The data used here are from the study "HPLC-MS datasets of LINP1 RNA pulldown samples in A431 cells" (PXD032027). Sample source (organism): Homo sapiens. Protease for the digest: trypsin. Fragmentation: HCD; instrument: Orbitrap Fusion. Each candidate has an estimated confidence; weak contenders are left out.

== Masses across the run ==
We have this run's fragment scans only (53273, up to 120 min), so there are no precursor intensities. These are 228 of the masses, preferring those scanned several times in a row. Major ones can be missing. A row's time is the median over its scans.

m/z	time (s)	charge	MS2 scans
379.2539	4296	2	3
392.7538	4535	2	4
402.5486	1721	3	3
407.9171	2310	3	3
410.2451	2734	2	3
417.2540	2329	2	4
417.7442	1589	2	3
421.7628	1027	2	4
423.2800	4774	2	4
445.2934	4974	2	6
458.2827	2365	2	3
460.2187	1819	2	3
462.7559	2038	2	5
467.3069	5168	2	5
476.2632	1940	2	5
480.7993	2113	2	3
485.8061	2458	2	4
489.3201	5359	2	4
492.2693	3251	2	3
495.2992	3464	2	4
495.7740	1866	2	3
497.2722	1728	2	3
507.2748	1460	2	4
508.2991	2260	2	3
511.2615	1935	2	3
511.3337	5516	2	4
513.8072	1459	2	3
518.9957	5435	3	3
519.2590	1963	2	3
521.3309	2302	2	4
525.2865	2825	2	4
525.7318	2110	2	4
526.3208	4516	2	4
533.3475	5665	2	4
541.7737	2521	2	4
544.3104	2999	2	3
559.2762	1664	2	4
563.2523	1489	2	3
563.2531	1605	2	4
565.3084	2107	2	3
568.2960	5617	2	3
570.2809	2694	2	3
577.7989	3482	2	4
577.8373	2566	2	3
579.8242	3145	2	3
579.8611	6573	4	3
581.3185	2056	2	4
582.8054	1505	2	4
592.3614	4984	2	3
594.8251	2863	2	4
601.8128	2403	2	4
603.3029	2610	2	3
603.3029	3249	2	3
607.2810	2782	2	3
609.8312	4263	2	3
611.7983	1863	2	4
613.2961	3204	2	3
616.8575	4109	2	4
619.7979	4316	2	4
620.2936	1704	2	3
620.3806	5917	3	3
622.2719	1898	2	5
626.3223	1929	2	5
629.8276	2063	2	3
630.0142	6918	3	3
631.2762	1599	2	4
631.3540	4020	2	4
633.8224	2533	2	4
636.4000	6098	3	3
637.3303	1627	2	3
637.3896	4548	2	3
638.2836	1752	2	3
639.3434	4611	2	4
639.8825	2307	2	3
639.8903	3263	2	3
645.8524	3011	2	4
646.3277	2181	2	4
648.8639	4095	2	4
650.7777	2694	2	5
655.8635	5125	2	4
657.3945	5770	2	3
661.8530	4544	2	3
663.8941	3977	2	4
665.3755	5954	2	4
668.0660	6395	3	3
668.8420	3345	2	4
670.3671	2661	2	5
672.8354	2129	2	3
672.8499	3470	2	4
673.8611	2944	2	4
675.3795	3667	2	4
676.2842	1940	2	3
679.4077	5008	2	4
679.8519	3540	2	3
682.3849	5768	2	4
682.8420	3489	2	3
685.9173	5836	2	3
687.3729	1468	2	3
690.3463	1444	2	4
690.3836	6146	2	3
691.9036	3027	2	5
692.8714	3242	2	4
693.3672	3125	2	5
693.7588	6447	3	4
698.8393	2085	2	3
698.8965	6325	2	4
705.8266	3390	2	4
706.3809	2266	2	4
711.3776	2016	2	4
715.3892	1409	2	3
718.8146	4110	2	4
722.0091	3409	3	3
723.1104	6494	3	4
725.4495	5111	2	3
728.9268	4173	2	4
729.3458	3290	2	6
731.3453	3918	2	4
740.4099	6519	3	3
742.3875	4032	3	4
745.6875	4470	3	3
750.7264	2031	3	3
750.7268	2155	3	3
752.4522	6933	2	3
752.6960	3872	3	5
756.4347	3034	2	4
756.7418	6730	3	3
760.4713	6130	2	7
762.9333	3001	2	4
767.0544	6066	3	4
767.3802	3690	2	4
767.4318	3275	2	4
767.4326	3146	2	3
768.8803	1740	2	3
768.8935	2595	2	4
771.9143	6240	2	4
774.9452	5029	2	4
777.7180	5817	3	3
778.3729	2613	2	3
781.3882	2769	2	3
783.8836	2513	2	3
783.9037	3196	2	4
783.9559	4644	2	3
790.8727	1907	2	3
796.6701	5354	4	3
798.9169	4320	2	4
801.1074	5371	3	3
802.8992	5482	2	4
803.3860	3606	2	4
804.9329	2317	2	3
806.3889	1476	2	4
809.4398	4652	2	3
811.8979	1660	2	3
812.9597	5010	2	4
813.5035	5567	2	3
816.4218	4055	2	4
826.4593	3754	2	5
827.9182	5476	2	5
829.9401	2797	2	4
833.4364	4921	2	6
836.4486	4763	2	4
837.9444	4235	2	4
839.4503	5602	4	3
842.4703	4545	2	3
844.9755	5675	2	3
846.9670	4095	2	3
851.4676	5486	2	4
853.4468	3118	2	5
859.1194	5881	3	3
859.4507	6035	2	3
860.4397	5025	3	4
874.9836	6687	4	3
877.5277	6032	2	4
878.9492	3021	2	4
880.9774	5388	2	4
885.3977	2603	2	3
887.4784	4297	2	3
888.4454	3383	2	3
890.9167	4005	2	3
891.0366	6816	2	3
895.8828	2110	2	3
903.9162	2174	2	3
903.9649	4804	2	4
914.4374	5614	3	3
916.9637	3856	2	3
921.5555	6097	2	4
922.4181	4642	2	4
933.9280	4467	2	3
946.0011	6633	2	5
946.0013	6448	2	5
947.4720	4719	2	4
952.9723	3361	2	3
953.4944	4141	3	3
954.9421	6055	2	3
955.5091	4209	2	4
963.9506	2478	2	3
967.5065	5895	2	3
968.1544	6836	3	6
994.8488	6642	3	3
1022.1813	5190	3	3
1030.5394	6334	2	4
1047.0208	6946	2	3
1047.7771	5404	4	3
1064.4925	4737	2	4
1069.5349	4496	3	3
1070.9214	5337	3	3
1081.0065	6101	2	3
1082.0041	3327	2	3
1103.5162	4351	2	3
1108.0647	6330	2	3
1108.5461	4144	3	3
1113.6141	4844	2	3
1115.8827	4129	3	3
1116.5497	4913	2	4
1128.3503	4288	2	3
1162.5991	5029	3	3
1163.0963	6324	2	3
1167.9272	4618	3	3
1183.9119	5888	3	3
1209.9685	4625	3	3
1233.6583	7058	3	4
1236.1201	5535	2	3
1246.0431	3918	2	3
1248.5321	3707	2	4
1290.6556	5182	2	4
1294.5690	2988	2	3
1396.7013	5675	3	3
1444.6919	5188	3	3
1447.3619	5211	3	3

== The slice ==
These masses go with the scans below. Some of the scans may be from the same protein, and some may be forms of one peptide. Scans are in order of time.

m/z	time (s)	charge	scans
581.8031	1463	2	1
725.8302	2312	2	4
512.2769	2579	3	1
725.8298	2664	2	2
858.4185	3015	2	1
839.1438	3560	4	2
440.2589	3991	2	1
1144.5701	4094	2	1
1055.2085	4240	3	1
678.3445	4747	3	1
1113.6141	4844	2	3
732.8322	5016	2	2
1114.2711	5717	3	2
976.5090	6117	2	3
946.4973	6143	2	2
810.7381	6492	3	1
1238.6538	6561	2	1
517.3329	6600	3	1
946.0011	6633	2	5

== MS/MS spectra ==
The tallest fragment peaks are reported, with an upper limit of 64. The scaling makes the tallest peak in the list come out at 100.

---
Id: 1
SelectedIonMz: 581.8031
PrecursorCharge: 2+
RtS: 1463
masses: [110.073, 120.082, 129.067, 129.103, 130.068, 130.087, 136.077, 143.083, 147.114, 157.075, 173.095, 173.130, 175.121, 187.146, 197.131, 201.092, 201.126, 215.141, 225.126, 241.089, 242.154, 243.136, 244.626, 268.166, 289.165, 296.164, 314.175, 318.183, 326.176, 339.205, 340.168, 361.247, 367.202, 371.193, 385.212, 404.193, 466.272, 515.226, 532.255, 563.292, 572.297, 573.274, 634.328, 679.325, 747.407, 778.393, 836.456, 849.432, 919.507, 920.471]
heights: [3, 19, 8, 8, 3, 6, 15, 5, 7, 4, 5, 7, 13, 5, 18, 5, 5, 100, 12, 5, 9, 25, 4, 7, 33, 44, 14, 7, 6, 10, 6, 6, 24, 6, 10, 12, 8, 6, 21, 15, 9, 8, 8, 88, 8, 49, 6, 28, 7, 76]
Best candidate: EIAAVFQDNR (firm)
Protein: Large ribosomal subunit protein uL10m (MRPL10, Q7Z7H8)
Interpreted peaks: [(120.08, "immonium F"), (143.08, "AA internal"), (175.12, "y1"), (215.14, "a2"), (225.13, "b2-H2O"), (242.15, "AAV internal"), (243.14, "b2"), (289.17, "y2"), (296.16, "b3-H2O"), (314.18, "b3"), (318.18, "AVF internal"), (340.17, "y5^2"), (367.20, "b4-H2O"), (385.21, "b4"), (404.19, "y3"), (466.27, "b5-H2O"), (515.23, "y4-NH3"), (532.26, "y4"), (679.33, "y5"), (778.39, "y6"), (849.43, "y7"), (920.47, "y8")]

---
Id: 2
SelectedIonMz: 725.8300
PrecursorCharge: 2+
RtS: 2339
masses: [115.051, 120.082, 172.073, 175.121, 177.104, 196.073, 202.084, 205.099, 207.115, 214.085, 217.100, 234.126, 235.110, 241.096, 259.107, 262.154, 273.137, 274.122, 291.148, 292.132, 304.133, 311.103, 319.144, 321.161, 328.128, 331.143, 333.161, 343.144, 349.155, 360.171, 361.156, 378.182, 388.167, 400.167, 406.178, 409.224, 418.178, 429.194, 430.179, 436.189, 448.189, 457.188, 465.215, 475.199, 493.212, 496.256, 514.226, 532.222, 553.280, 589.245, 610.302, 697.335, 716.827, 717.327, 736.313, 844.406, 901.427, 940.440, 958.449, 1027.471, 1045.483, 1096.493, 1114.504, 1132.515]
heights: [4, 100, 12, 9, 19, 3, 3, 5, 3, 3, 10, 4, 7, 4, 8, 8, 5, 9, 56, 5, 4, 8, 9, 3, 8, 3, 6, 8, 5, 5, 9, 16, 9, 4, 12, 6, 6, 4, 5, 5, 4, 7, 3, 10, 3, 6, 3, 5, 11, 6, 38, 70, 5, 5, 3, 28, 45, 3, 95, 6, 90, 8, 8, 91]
Best candidate: YAGHLEASADC[+71.0371]SR (good)
Protein: Intraflagellar transport protein 140 homolog (IFT140, Q96RY7)
Interpreted peaks: [(175.12, "y1"), (207.12, "a2"), (217.10, "b2-H2O"), (235.11, "b2"), (262.15, "y2"), (274.12, "b3-H2O"), (292.13, "b3"), (429.19, "b4"), (716.83, "parent-H2O^2"), (717.33, "parent-H2O^2 M+1")]

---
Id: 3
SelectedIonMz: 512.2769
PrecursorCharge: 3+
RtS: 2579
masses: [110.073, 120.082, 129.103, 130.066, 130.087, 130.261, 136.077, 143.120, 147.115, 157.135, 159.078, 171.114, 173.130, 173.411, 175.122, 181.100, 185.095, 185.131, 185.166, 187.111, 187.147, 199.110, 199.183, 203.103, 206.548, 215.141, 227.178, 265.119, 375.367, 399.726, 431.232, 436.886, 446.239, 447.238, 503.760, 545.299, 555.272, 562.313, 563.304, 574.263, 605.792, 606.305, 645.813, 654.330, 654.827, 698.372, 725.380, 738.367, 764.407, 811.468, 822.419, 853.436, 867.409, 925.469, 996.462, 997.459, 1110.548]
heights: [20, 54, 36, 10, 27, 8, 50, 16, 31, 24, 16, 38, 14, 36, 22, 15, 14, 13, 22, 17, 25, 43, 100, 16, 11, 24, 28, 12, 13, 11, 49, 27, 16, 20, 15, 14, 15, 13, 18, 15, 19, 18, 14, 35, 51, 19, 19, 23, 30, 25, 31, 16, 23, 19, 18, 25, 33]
Best candidate: no confident match

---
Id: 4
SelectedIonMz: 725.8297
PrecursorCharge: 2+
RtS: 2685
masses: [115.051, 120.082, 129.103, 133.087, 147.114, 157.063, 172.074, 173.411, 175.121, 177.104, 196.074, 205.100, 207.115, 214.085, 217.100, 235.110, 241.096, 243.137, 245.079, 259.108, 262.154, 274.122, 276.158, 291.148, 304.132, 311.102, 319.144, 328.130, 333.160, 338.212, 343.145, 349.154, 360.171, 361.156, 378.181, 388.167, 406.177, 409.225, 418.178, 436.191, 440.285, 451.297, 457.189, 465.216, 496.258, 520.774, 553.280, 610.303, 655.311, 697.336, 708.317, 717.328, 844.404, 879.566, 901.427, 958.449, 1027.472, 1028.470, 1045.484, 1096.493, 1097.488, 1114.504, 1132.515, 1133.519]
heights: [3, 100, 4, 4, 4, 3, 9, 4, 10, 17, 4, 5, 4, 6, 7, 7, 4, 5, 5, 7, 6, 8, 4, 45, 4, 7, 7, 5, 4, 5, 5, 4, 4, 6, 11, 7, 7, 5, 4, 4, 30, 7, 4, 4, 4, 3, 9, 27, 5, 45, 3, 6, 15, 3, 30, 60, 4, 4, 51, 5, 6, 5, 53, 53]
The same precursor as scan 2, but 6 min later. Recurring here: that scan's b2, y1 and y2.
Best candidate: YAGHLEASADC[+71.0371]SR (good)
Protein: Intraflagellar transport protein 140 homolog (IFT140, Q96RY7)
Interpreted peaks: [(175.12, "y1"), (207.12, "a2"), (217.10, "b2-H2O"), (235.11, "b2"), (262.15, "y2"), (274.12, "b3-H2O"), (436.19, "y3")]

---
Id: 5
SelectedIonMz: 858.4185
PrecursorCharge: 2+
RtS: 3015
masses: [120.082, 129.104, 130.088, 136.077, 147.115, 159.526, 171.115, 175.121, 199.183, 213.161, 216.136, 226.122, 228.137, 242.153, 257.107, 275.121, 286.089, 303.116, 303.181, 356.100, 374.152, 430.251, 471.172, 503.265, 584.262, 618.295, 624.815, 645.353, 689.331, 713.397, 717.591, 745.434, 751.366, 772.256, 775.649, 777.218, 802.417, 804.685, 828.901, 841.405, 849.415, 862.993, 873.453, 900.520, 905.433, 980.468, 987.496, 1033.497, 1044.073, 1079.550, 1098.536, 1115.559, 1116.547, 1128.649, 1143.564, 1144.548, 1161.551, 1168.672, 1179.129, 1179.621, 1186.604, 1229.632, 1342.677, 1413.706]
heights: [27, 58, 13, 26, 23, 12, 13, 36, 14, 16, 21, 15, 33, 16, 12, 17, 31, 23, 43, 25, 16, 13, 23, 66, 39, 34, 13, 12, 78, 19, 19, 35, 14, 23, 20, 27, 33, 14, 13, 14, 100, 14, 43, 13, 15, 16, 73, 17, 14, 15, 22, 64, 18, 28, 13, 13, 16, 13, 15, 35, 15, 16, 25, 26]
Best candidate: QC[+71.0371]ANLQNAIADAEQR (good)
Protein: Keratin, type II cytoskeletal 5 (KRT5, P13647) (or a close relative)
Interpreted peaks: [(175.12, "y1"), (228.14, "NL internal"), (242.15, "LQ internal"), (275.12, "a2"), (286.09, "b2-NH3"), (303.12, "b2"), (303.18, "y2"), (374.15, "b3"), (471.17, "b4-NH3"), (503.27, "y4"), (584.26, "b5-NH3"), (618.30, "y5"), (689.33, "y6"), (802.42, "y7"), (849.42, "parent-H2O^2"), (873.45, "y8"), (987.50, "y9"), (1098.54, "b10"), (1115.56, "y10"), (1342.68, "y12"), (1413.71, "y13")]

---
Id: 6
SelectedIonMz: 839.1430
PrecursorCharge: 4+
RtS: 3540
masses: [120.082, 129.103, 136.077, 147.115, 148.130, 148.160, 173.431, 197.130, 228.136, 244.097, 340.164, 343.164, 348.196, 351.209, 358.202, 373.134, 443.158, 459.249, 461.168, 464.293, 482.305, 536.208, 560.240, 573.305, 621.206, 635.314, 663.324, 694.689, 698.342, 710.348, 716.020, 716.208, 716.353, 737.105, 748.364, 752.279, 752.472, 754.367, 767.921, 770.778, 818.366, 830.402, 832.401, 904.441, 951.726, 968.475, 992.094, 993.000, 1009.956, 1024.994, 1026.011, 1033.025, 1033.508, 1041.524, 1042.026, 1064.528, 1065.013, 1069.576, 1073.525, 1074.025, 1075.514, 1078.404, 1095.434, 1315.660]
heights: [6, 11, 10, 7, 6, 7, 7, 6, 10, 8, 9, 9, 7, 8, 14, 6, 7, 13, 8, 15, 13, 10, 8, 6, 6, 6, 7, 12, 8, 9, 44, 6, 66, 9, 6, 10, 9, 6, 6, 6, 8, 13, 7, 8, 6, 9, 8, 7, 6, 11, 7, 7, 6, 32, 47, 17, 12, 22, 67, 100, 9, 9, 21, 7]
Best candidate: SGNSDVYENEIPGGQYTNLHFQAHSM[+15.9949]GLGSK (tentative)
Protein: Pyruvate carboxylase, mitochondrial (PC, P11498), if the peptide is right
Interpreted peaks: [(120.08, "immonium F"), (129.10, "y1-H2O"), (136.08, "immonium Y"), (147.12, "y1"), (228.14, "GLG internal"), (340.16, "PGGQ internal"), (443.16, "b5-H2O"), (461.17, "b5"), (536.21, "YENE internal"), (560.24, "b6"), (716.02, "y20^3"), (716.35, "y20^3 M+1"), (832.40, "y8"), (993.00, "y19-CH4SO^2"), (1024.99, "y19^2"), (1041.52, "y20-CH4SO^2"), (1042.03, "y20-CH4SO^2 M+1"), (1064.53, "y20-H2O^2"), (1065.01, "y20-NH3^2"), (1073.53, "y20^2"), (1074.03, "y20^2 M+1"), (1078.40, "b10-NH3"), (1095.43, "b10")]

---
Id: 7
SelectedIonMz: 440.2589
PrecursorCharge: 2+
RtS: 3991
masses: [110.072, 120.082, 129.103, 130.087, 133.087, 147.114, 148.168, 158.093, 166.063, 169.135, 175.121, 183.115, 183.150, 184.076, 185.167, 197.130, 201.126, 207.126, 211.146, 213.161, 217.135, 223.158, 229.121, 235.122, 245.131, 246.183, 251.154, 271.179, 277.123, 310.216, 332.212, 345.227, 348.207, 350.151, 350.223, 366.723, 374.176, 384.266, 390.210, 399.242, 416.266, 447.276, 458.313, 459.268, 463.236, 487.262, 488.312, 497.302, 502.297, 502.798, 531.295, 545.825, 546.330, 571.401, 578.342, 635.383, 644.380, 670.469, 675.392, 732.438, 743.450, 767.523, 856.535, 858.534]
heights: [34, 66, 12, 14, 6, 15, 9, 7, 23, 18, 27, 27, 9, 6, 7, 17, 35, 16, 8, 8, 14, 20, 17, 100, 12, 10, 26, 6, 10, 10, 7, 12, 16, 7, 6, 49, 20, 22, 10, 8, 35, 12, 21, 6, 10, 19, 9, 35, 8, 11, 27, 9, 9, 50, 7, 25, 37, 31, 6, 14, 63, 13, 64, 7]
Best candidate: FPFELVK (fair); or FPFEIVK (speculative)
Protein: Dynamin-2 (DNM2, P50570) (or a close relative)
Interpreted peaks, assuming the first: [(120.08, "immonium F"), (129.10, "y1-H2O"), (130.09, "y1-NH3"), (147.11, "y1"), (217.14, "a2"), (245.13, "b2"), (246.18, "y2"), (366.72, "y6^2"), (488.31, "y4"), (635.38, "y5"), (732.44, "y6")]
Probable second peptide in the scan: LDPHLVLDQLR/3 at m/z 440.26, with y1 175.12, b2 229.12, y3 416.27, b4 463.24, y4 531.30, y5 644.38, b6 675.39, y6 743.45, y7 856.54

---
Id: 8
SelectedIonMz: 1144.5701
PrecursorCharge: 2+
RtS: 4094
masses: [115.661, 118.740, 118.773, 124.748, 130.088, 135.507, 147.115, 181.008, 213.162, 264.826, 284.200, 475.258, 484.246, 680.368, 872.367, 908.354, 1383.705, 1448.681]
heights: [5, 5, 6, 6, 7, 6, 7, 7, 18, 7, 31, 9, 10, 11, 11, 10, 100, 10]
Best candidate: VIAINVDDPDAANYNDINDVK (good)
Protein: Inorganic pyrophosphatase (PPA1, Q15181)
Interpreted peaks: [(130.09, "y1-NH3"), (147.12, "y1"), (213.16, "b2"), (284.20, "b3"), (475.26, "y4"), (1448.68, "y13")]

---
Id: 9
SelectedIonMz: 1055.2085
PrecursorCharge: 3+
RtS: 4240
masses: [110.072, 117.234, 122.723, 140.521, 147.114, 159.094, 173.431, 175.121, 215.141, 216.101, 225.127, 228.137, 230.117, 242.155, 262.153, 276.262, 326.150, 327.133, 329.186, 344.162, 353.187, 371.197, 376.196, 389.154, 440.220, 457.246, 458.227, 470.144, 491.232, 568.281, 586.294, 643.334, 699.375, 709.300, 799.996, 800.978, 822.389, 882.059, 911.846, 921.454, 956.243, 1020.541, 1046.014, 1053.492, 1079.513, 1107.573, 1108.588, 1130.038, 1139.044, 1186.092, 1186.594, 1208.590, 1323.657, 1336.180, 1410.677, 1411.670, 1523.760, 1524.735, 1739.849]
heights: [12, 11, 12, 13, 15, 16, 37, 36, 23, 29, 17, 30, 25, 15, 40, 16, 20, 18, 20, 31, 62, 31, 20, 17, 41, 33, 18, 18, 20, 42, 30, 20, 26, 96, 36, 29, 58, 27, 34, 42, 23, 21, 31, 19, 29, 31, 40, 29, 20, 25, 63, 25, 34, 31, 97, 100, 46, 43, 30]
Best candidate: no confident match

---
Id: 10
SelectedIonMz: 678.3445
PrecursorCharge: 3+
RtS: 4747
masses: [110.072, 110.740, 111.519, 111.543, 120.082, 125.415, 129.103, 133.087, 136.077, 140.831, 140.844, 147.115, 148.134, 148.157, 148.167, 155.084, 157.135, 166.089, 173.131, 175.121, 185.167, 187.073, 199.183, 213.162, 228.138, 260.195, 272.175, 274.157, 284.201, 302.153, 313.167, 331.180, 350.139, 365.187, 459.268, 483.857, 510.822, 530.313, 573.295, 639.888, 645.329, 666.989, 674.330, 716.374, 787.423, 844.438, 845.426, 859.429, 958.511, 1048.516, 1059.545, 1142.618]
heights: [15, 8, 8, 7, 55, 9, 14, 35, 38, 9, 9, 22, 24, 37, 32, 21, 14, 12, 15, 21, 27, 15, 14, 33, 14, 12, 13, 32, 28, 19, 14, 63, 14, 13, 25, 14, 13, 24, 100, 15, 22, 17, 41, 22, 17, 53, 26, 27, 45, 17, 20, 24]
Best candidate: unassigned

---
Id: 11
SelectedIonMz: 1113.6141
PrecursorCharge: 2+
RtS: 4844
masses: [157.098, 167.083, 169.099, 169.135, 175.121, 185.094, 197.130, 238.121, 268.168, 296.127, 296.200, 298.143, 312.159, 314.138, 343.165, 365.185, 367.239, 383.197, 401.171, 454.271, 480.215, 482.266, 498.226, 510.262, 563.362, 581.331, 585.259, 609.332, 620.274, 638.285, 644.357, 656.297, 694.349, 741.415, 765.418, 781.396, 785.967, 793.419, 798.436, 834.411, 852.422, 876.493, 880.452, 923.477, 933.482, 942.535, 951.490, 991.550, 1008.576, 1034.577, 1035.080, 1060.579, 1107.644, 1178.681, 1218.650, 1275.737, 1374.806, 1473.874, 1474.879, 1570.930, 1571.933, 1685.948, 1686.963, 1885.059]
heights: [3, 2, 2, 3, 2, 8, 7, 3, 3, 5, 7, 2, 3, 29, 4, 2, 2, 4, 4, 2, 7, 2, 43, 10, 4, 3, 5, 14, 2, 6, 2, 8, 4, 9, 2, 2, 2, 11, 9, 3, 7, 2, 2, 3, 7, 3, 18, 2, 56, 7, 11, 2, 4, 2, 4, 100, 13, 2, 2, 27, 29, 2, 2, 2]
Best candidate: ASPSPTDPVVPAVPIGPPPAGFR (firm)
Protein: Pyruvate carboxylase, mitochondrial (PC, P11498)
Interpreted peaks: [(157.10, "SP-CO internal"), (167.08, "SP-H2O internal"), (169.10, "PA internal"), (169.14, "PV-CO internal"), (175.12, "y1"), (185.09, "SP internal"), (197.13, "PV internal"), (238.12, "b3-H2O"), (268.17, "VPA internal"), (296.13, "PTD-H2O internal"), (296.20, "PVV internal"), (312.16, "DPV internal"), (314.14, "PTD internal"), (343.17, "b4"), (367.24, "VVPA internal"), (383.20, "PSPT internal"), (401.17, "SPTD internal"), (498.23, "PSPTD internal"), (510.26, "PTDPV internal"), (563.36, "PVVPAV internal"), (581.33, "y12-NH3^2"), (609.33, "PTDPVV internal"), (638.29, "b7-H2O"), (644.36, "y6"), (656.30, "b7"), (741.42, "y7"), (785.97, "y16^2"), (798.44, "y8"), (834.41, "b9-H2O"), (852.42, "b9"), (933.48, "b10-H2O"), (942.54, "y19^2"), (951.49, "b10"), (991.55, "y10-NH3"), (1008.58, "y10"), (1034.58, "y21^2"), (1035.08, "y21^2 M+1"), (1107.64, "y11"), (1178.68, "y12"), (1218.65, "b13"), (1275.74, "y13"), (1374.81, "y14"), (1473.87, "y15"), (1474.88, "y15 M+1"), (1570.93, "y16"), (1571.93, "y16 M+1"), (1685.95, "y17"), (1686.96, "y17 M+1")]

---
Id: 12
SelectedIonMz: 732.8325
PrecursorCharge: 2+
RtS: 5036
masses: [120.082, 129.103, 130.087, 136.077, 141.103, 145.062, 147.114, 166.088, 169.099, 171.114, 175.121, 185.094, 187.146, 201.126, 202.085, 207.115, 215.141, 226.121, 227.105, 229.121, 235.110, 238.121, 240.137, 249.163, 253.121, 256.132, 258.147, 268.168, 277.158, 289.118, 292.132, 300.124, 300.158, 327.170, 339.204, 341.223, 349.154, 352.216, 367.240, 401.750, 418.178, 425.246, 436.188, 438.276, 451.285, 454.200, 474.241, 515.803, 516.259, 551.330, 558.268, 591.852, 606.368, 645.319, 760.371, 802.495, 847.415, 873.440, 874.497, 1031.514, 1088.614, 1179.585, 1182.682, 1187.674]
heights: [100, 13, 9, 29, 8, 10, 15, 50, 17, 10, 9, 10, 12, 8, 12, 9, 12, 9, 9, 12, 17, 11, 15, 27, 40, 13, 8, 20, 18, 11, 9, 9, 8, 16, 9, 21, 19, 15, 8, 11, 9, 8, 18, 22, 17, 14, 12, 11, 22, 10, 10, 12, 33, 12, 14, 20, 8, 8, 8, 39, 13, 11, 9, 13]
Best candidate: KWRC[+71.0371]DGDPDC[+71.0371]K (good)
Protein: Very low-density lipoprotein receptor (VLDLR, P98155)
Interpreted peaks: [(129.10, "y1-H2O"), (130.09, "y1-NH3"), (147.11, "y1"), (418.18, "y3-H2O"), (436.19, "y3"), (645.32, "b4"), (760.37, "b5")]

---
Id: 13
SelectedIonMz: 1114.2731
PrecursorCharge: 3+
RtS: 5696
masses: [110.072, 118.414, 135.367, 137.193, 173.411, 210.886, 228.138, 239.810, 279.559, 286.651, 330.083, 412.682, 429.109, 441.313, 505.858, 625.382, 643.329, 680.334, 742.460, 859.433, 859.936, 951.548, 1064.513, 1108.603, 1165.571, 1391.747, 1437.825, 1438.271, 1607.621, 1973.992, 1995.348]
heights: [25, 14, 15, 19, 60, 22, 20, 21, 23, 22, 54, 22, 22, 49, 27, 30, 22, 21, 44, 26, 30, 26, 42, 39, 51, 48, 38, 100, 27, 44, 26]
Best candidate: not identified

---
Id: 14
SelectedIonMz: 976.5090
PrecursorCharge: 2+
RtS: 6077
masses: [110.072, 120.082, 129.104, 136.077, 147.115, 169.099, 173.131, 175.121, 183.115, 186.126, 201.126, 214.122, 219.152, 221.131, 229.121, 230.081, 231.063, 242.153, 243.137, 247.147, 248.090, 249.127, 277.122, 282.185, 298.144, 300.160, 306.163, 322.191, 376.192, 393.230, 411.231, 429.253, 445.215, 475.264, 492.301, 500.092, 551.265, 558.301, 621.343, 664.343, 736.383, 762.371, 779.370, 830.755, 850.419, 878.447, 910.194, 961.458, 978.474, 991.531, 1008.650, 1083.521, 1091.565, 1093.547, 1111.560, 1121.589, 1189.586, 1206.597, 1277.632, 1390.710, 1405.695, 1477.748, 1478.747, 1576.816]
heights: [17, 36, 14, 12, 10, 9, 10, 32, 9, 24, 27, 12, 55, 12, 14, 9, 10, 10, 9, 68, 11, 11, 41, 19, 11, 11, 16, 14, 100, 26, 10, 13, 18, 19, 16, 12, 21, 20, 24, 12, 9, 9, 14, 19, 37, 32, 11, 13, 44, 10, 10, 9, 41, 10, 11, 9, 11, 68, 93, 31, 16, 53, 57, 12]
Best candidate: VFEVSLADLQNDEVAFR (good)
Protein: Small ribosomal subunit protein eS1 (RPS3A, P61247)
Interpreted peaks: [(120.08, "immonium F"), (173.13, "SL-CO internal"), (175.12, "y1"), (183.12, "SL-H2O internal"), (201.13, "SL internal"), (219.15, "a2"), (229.12, "EV internal"), (230.08, "ND internal"), (242.15, "LQ internal"), (247.15, "b2"), (249.13, "FE-CO internal"), (277.12, "FE internal"), (300.16, "LAD internal"), (322.19, "y2"), (376.19, "b3"), (393.23, "y3"), (475.26, "b4"), (492.30, "y4"), (621.34, "y5"), (736.38, "y6"), (850.42, "y7"), (961.46, "y8-NH3"), (978.47, "y8"), (1091.57, "y9"), (1206.60, "y10"), (1277.63, "y11"), (1390.71, "y12"), (1477.75, "y13"), (1478.75, "y13 M+1"), (1576.82, "y14")]

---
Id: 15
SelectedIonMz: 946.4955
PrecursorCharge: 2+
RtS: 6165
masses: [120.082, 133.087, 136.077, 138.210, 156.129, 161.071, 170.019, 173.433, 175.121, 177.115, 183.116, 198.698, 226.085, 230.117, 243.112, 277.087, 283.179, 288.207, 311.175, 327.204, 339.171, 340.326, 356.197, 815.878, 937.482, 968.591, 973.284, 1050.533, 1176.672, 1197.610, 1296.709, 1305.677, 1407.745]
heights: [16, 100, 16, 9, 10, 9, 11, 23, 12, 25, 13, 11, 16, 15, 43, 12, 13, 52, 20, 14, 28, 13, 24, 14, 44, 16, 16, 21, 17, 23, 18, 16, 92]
Best candidate: QNLEPLFEQYINN[+0.9840]LR (good)
Protein: Keratin, type II cytoskeletal 5 (KRT5, P13647) (or a close relative)
Interpreted peaks: [(120.08, "immonium F"), (136.08, "immonium Y"), (175.12, "y1"), (226.09, "b2-NH3"), (243.11, "b2"), (288.21, "y2"), (339.17, "b3-NH3"), (356.20, "b3"), (937.48, "parent-H2O^2"), (1050.53, "y8"), (1197.61, "y9"), (1407.75, "y11")]

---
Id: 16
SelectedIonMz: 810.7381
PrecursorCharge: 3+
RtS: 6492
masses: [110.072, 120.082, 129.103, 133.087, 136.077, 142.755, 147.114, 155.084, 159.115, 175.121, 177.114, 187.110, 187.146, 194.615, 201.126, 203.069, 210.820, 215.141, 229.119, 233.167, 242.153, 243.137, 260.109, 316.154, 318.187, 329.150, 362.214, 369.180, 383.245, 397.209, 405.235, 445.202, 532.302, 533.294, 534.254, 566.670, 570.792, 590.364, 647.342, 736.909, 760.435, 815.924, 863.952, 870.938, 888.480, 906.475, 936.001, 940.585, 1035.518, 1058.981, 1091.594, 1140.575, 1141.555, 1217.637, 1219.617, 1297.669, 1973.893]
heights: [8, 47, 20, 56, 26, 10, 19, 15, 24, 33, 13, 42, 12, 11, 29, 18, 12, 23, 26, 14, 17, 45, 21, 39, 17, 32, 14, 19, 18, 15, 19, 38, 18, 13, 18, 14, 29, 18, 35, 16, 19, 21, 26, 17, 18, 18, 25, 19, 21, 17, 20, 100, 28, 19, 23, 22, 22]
Best candidate: unknown

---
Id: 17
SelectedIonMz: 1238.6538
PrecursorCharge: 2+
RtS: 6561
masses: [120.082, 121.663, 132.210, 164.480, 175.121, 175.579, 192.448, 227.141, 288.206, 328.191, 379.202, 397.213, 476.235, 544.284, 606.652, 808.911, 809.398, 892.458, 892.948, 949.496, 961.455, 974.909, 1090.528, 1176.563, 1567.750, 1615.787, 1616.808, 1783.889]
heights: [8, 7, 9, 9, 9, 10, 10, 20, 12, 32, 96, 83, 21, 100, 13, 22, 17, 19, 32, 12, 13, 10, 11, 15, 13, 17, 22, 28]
Best candidate: unidentified

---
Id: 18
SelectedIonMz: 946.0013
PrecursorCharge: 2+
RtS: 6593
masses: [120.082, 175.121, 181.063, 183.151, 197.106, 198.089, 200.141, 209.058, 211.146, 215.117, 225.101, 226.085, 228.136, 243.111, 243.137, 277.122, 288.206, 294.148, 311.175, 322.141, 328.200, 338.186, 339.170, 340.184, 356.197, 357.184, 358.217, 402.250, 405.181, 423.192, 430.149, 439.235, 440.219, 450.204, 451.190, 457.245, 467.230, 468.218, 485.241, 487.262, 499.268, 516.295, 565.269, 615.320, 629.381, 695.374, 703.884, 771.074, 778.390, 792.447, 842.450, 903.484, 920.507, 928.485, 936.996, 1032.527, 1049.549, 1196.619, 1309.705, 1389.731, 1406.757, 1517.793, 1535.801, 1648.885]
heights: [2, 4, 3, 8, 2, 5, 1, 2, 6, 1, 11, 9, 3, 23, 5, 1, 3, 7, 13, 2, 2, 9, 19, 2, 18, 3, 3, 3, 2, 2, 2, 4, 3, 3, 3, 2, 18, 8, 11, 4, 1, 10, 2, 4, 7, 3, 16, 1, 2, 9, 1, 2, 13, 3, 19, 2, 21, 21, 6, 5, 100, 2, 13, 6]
Against scan 15, the neutral mass is about 0.99 Da lighter. The peaks in common include that scan's b2, b3, y1 and y2. Shifted by that mass: scan 15's y8 to 1049.55, y9 to 1196.62, y11 to 1406.76.
Best candidate: QNLEPLFEQYINNLR (firm)
Protein: Keratin, type II cytoskeletal 5 (KRT5, P13647) (or a close relative)
Interpreted peaks: [(120.08, "immonium F"), (175.12, "y1"), (183.15, "PL-CO internal"), (200.14, "NL-CO internal"), (211.15, "PL internal"), (215.12, "a2"), (225.10, "b2-H2O"), (226.09, "b2-NH3"), (228.14, "NL internal"), (243.11, "b2"), (243.14, "LE internal"), (277.12, "FE internal"), (288.21, "y2"), (328.20, "a3"), (338.19, "b3-H2O"), (339.17, "b3-NH3"), (356.20, "b3"), (357.18, "NLE internal"), (358.22, "PLF internal"), (402.25, "y3"), (405.18, "FEQ internal"), (457.25, "a4"), (467.23, "b4-H2O"), (468.22, "b4-NH3"), (485.24, "b4"), (487.26, "EPLF internal"), (499.27, "y4-NH3"), (516.30, "y4"), (565.27, "b5-NH3"), (615.32, "PLFEQ internal"), (629.38, "y5"), (695.37, "b6"), (703.88, "y11^2"), (778.39, "PLFEQY internal"), (792.45, "y6"), (842.45, "b7"), (903.48, "y7-NH3"), (920.51, "y7"), (937.00, "parent-H2O^2"), (1032.53, "y8-NH3"), (1049.55, "y8"), (1196.62, "y9"), (1309.71, "y10"), (1389.73, "y11-NH3"), (1406.76, "y11"), (1517.79, "y12-H2O"), (1535.80, "y12"), (1648.89, "y13")]

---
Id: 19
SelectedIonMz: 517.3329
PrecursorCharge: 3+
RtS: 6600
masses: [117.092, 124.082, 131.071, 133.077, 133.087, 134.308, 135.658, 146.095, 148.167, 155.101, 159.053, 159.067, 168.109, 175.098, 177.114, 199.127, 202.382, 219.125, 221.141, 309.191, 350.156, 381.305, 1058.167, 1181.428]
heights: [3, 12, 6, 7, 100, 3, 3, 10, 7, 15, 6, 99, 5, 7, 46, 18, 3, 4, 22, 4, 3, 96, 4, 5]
Best candidate: no reliable match

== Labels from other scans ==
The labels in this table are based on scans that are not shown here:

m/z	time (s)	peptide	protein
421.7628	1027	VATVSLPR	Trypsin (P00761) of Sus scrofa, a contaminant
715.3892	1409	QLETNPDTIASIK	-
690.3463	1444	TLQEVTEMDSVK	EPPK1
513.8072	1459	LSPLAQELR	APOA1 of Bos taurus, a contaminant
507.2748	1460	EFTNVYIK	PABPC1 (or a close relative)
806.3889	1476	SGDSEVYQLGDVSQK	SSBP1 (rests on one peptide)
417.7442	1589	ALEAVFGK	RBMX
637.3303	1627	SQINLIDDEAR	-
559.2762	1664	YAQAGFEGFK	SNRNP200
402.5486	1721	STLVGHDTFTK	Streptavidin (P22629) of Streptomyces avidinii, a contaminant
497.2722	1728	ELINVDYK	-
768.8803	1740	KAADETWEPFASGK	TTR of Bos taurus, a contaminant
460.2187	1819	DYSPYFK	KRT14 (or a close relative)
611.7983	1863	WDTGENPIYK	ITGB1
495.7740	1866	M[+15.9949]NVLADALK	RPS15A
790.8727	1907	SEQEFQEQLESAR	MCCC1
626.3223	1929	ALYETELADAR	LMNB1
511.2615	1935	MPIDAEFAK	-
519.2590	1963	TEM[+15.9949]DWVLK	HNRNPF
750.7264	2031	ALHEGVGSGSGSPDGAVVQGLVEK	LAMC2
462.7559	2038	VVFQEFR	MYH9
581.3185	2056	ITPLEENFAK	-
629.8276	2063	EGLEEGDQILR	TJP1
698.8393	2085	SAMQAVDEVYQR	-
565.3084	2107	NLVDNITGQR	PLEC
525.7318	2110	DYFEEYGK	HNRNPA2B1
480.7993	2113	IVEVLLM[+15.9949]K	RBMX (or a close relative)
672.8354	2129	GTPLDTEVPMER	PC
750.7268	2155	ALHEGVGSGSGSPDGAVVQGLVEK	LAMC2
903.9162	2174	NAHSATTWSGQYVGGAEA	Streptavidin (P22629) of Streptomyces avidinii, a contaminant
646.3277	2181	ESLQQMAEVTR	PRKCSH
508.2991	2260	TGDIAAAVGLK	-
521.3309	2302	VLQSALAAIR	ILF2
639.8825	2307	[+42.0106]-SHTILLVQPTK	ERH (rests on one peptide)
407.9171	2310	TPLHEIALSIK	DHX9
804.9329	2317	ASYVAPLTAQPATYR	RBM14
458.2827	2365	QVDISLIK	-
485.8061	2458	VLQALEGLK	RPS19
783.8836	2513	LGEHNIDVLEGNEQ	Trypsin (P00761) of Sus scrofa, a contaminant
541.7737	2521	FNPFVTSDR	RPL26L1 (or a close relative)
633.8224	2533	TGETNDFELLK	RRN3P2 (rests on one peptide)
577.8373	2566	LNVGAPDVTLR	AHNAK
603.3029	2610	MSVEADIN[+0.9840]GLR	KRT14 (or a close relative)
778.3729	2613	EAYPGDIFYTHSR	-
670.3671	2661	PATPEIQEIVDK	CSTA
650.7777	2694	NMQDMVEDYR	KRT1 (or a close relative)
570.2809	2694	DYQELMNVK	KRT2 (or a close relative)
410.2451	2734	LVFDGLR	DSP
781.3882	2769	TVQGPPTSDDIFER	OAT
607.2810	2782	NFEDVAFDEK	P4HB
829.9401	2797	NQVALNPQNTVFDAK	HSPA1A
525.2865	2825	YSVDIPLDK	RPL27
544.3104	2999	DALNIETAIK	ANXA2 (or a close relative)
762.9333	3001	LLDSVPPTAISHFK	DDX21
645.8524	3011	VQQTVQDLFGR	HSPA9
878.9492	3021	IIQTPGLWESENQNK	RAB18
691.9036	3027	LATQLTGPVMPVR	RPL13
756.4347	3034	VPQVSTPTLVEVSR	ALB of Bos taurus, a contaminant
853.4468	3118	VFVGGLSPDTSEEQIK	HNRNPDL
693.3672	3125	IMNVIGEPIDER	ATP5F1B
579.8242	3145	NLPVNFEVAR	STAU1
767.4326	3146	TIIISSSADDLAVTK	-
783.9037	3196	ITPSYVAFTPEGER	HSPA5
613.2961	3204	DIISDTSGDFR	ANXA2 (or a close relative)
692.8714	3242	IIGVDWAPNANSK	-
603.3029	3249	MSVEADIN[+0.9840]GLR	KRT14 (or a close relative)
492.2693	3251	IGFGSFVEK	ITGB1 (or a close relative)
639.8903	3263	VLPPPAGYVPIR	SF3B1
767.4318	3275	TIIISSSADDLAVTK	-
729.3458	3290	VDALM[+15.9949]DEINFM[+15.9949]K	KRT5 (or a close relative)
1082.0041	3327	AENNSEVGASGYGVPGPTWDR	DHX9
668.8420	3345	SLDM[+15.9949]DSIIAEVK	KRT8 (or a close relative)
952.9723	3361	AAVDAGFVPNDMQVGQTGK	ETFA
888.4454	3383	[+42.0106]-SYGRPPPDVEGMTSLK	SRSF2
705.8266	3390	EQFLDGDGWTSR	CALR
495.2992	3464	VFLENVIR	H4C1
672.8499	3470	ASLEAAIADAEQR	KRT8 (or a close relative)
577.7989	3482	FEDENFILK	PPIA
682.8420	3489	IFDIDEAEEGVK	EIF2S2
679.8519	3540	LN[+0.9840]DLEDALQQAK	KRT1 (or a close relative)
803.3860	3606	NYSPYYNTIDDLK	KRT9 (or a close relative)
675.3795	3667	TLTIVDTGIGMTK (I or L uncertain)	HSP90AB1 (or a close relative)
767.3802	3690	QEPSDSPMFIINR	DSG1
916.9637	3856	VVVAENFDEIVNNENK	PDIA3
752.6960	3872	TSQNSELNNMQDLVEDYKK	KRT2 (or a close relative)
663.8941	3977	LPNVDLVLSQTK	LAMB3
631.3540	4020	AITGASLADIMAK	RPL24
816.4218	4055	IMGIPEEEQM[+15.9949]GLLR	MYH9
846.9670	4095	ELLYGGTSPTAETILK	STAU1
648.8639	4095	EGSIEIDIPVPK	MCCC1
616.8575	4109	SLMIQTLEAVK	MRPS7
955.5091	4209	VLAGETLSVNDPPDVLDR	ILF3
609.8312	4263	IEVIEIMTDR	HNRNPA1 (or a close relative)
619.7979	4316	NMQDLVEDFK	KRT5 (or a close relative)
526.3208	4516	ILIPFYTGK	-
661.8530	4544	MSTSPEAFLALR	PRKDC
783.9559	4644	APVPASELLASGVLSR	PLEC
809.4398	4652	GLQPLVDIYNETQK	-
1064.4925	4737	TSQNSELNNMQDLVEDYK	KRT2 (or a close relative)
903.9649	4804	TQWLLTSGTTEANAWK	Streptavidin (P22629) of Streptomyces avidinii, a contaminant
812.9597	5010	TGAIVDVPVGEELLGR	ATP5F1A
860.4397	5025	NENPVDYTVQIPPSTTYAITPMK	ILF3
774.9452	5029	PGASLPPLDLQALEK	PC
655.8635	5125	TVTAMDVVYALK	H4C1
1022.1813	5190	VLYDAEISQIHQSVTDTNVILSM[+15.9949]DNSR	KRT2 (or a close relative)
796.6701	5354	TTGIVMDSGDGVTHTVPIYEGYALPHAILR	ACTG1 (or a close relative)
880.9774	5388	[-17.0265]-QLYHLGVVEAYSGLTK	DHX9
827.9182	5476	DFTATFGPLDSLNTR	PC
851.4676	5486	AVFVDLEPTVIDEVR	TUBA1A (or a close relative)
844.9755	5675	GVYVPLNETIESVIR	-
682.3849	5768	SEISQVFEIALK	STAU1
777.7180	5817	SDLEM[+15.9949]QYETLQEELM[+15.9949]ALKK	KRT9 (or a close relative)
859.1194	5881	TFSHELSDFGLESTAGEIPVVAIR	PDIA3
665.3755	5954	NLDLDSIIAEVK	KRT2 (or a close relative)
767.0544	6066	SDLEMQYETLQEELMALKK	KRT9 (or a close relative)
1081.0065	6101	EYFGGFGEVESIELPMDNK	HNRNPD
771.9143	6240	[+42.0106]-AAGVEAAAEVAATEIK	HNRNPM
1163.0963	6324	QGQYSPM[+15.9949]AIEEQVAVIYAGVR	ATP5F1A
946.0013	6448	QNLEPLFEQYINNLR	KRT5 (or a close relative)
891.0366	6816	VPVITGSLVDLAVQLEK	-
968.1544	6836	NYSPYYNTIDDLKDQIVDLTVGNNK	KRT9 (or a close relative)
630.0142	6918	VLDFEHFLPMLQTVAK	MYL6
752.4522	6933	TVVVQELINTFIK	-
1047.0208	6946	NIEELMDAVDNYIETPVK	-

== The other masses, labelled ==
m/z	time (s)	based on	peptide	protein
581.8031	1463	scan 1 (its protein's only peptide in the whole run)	EIAAVFQDNR	MRPL10 (rests on one peptide)
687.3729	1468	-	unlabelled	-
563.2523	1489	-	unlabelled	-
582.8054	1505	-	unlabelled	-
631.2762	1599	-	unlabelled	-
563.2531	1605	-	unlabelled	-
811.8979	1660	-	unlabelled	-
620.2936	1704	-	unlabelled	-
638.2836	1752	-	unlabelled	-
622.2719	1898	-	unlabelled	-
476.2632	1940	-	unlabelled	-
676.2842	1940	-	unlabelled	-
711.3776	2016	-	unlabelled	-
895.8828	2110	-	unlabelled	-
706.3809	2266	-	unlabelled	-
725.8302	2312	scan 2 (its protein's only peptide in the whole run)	YAGHLEASADC[+71.0371]SR	IFT140 (rests on one peptide)
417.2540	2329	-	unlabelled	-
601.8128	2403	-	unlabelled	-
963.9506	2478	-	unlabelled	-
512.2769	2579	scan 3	unlabelled	-
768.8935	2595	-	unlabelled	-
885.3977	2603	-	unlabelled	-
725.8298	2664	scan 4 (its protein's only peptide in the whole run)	YAGHLEASADC[+71.0371]SR	IFT140 (rests on one peptide)
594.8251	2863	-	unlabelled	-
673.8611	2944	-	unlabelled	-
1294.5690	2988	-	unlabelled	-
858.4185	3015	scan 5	QC[+71.0371]ANLQNAIADAEQR	KRT5 (or a close relative)
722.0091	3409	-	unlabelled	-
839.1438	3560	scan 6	SGNSDVYENEIPGGQYTNLHFQAHSM[+15.9949]GLGSK (uncertain)	PC, if the peptide is right
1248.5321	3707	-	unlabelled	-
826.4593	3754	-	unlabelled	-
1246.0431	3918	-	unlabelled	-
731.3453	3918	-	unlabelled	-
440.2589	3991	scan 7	FPFELVK (I or L uncertain)	DNM2 (or a close relative)
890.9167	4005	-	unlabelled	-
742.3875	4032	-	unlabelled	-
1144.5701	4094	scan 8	VIAINVDDPDAANYNDINDVK	PPA1
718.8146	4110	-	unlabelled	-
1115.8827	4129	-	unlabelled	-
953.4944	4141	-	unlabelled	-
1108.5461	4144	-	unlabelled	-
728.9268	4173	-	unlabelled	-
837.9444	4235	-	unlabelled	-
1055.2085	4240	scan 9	unlabelled	-
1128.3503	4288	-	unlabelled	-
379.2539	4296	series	probably a PEG-type polymer or detergent, one of a series with steps of C2H4O	-
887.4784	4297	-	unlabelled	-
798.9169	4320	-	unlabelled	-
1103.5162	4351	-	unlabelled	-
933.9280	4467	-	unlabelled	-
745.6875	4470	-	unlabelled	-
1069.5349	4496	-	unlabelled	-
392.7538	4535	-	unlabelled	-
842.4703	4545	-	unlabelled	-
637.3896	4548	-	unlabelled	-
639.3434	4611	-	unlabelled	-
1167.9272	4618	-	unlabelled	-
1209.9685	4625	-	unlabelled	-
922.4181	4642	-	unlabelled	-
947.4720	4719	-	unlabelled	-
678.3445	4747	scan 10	unlabelled	-
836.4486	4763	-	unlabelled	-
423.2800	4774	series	probably a PEG-type polymer or detergent, one of a series with steps of C2H4O	-
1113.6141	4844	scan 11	ASPSPTDPVVPAVPIGPPPAGFR	PC
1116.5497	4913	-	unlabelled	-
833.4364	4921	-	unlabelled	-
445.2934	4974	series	probably a PEG-type polymer or detergent, one of a series with steps of C2H4O	-
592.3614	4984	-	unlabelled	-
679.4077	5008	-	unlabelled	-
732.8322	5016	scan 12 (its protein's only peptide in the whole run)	KWRC[+71.0371]DGDPDC[+71.0371]K	VLDLR (rests on one peptide)
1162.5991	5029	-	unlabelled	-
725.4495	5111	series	probably a PEG-type polymer or detergent, one of a series with steps of C2H4O	-
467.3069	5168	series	probably a PEG-type polymer or detergent, one of a series with steps of C2H4O	-
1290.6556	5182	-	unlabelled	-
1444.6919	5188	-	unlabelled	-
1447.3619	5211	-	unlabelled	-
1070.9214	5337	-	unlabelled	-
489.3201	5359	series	probably a PEG-type polymer or detergent, one of a series with steps of C2H4O	-
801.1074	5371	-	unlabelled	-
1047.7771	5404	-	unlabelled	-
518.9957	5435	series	probably a PEG-type polymer or detergent, one of a series with steps of C2H4O	-
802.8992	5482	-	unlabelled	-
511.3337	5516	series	probably a PEG-type polymer or detergent, one of a series with steps of C2H4O	-
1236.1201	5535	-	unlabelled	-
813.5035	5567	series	probably a PEG-type polymer or detergent, one of a series with steps of C2H4O	-
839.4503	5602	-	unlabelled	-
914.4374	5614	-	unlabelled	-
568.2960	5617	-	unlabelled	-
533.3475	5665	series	probably a PEG-type polymer or detergent, one of a series with steps of C2H4O	-
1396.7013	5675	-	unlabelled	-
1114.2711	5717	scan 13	unlabelled	-
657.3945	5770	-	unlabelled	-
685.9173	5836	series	probably a PEG-type polymer or detergent, one of a series with steps of C2H4O	-
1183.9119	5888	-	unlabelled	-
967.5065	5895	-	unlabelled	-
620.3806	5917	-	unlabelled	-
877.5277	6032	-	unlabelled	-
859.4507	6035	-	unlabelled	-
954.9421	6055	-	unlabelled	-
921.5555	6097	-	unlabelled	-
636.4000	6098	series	probably a PEG-type polymer or detergent, one of a series with steps of C2H4O	-
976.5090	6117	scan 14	VFEVSLADLQNDEVAFR	RPS3A
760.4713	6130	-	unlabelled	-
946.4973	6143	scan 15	QNLEPLFEQYINN[+0.9840]LR	KRT5 (or a close relative)
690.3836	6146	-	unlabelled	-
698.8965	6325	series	probably a PEG-type polymer or detergent, one of a series with steps of C2H4O	-
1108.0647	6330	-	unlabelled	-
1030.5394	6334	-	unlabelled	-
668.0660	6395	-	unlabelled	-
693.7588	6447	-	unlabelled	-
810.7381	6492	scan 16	unlabelled	-
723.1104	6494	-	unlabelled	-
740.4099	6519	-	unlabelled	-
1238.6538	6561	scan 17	unlabelled	-
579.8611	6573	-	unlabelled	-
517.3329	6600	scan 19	unlabelled	-
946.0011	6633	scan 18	QNLEPLFEQYINNLR	KRT5 (or a close relative)
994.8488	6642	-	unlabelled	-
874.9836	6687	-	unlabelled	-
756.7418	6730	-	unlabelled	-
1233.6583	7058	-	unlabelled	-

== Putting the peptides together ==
- Scans 5, 15 and 18: 2 peptides of Keratin, type II cytoskeletal 5 (KRT5, P13647). These scans cover residues 213-227 and 406-420 of its 590 residues. 1 of the peptides could also come from a close relative.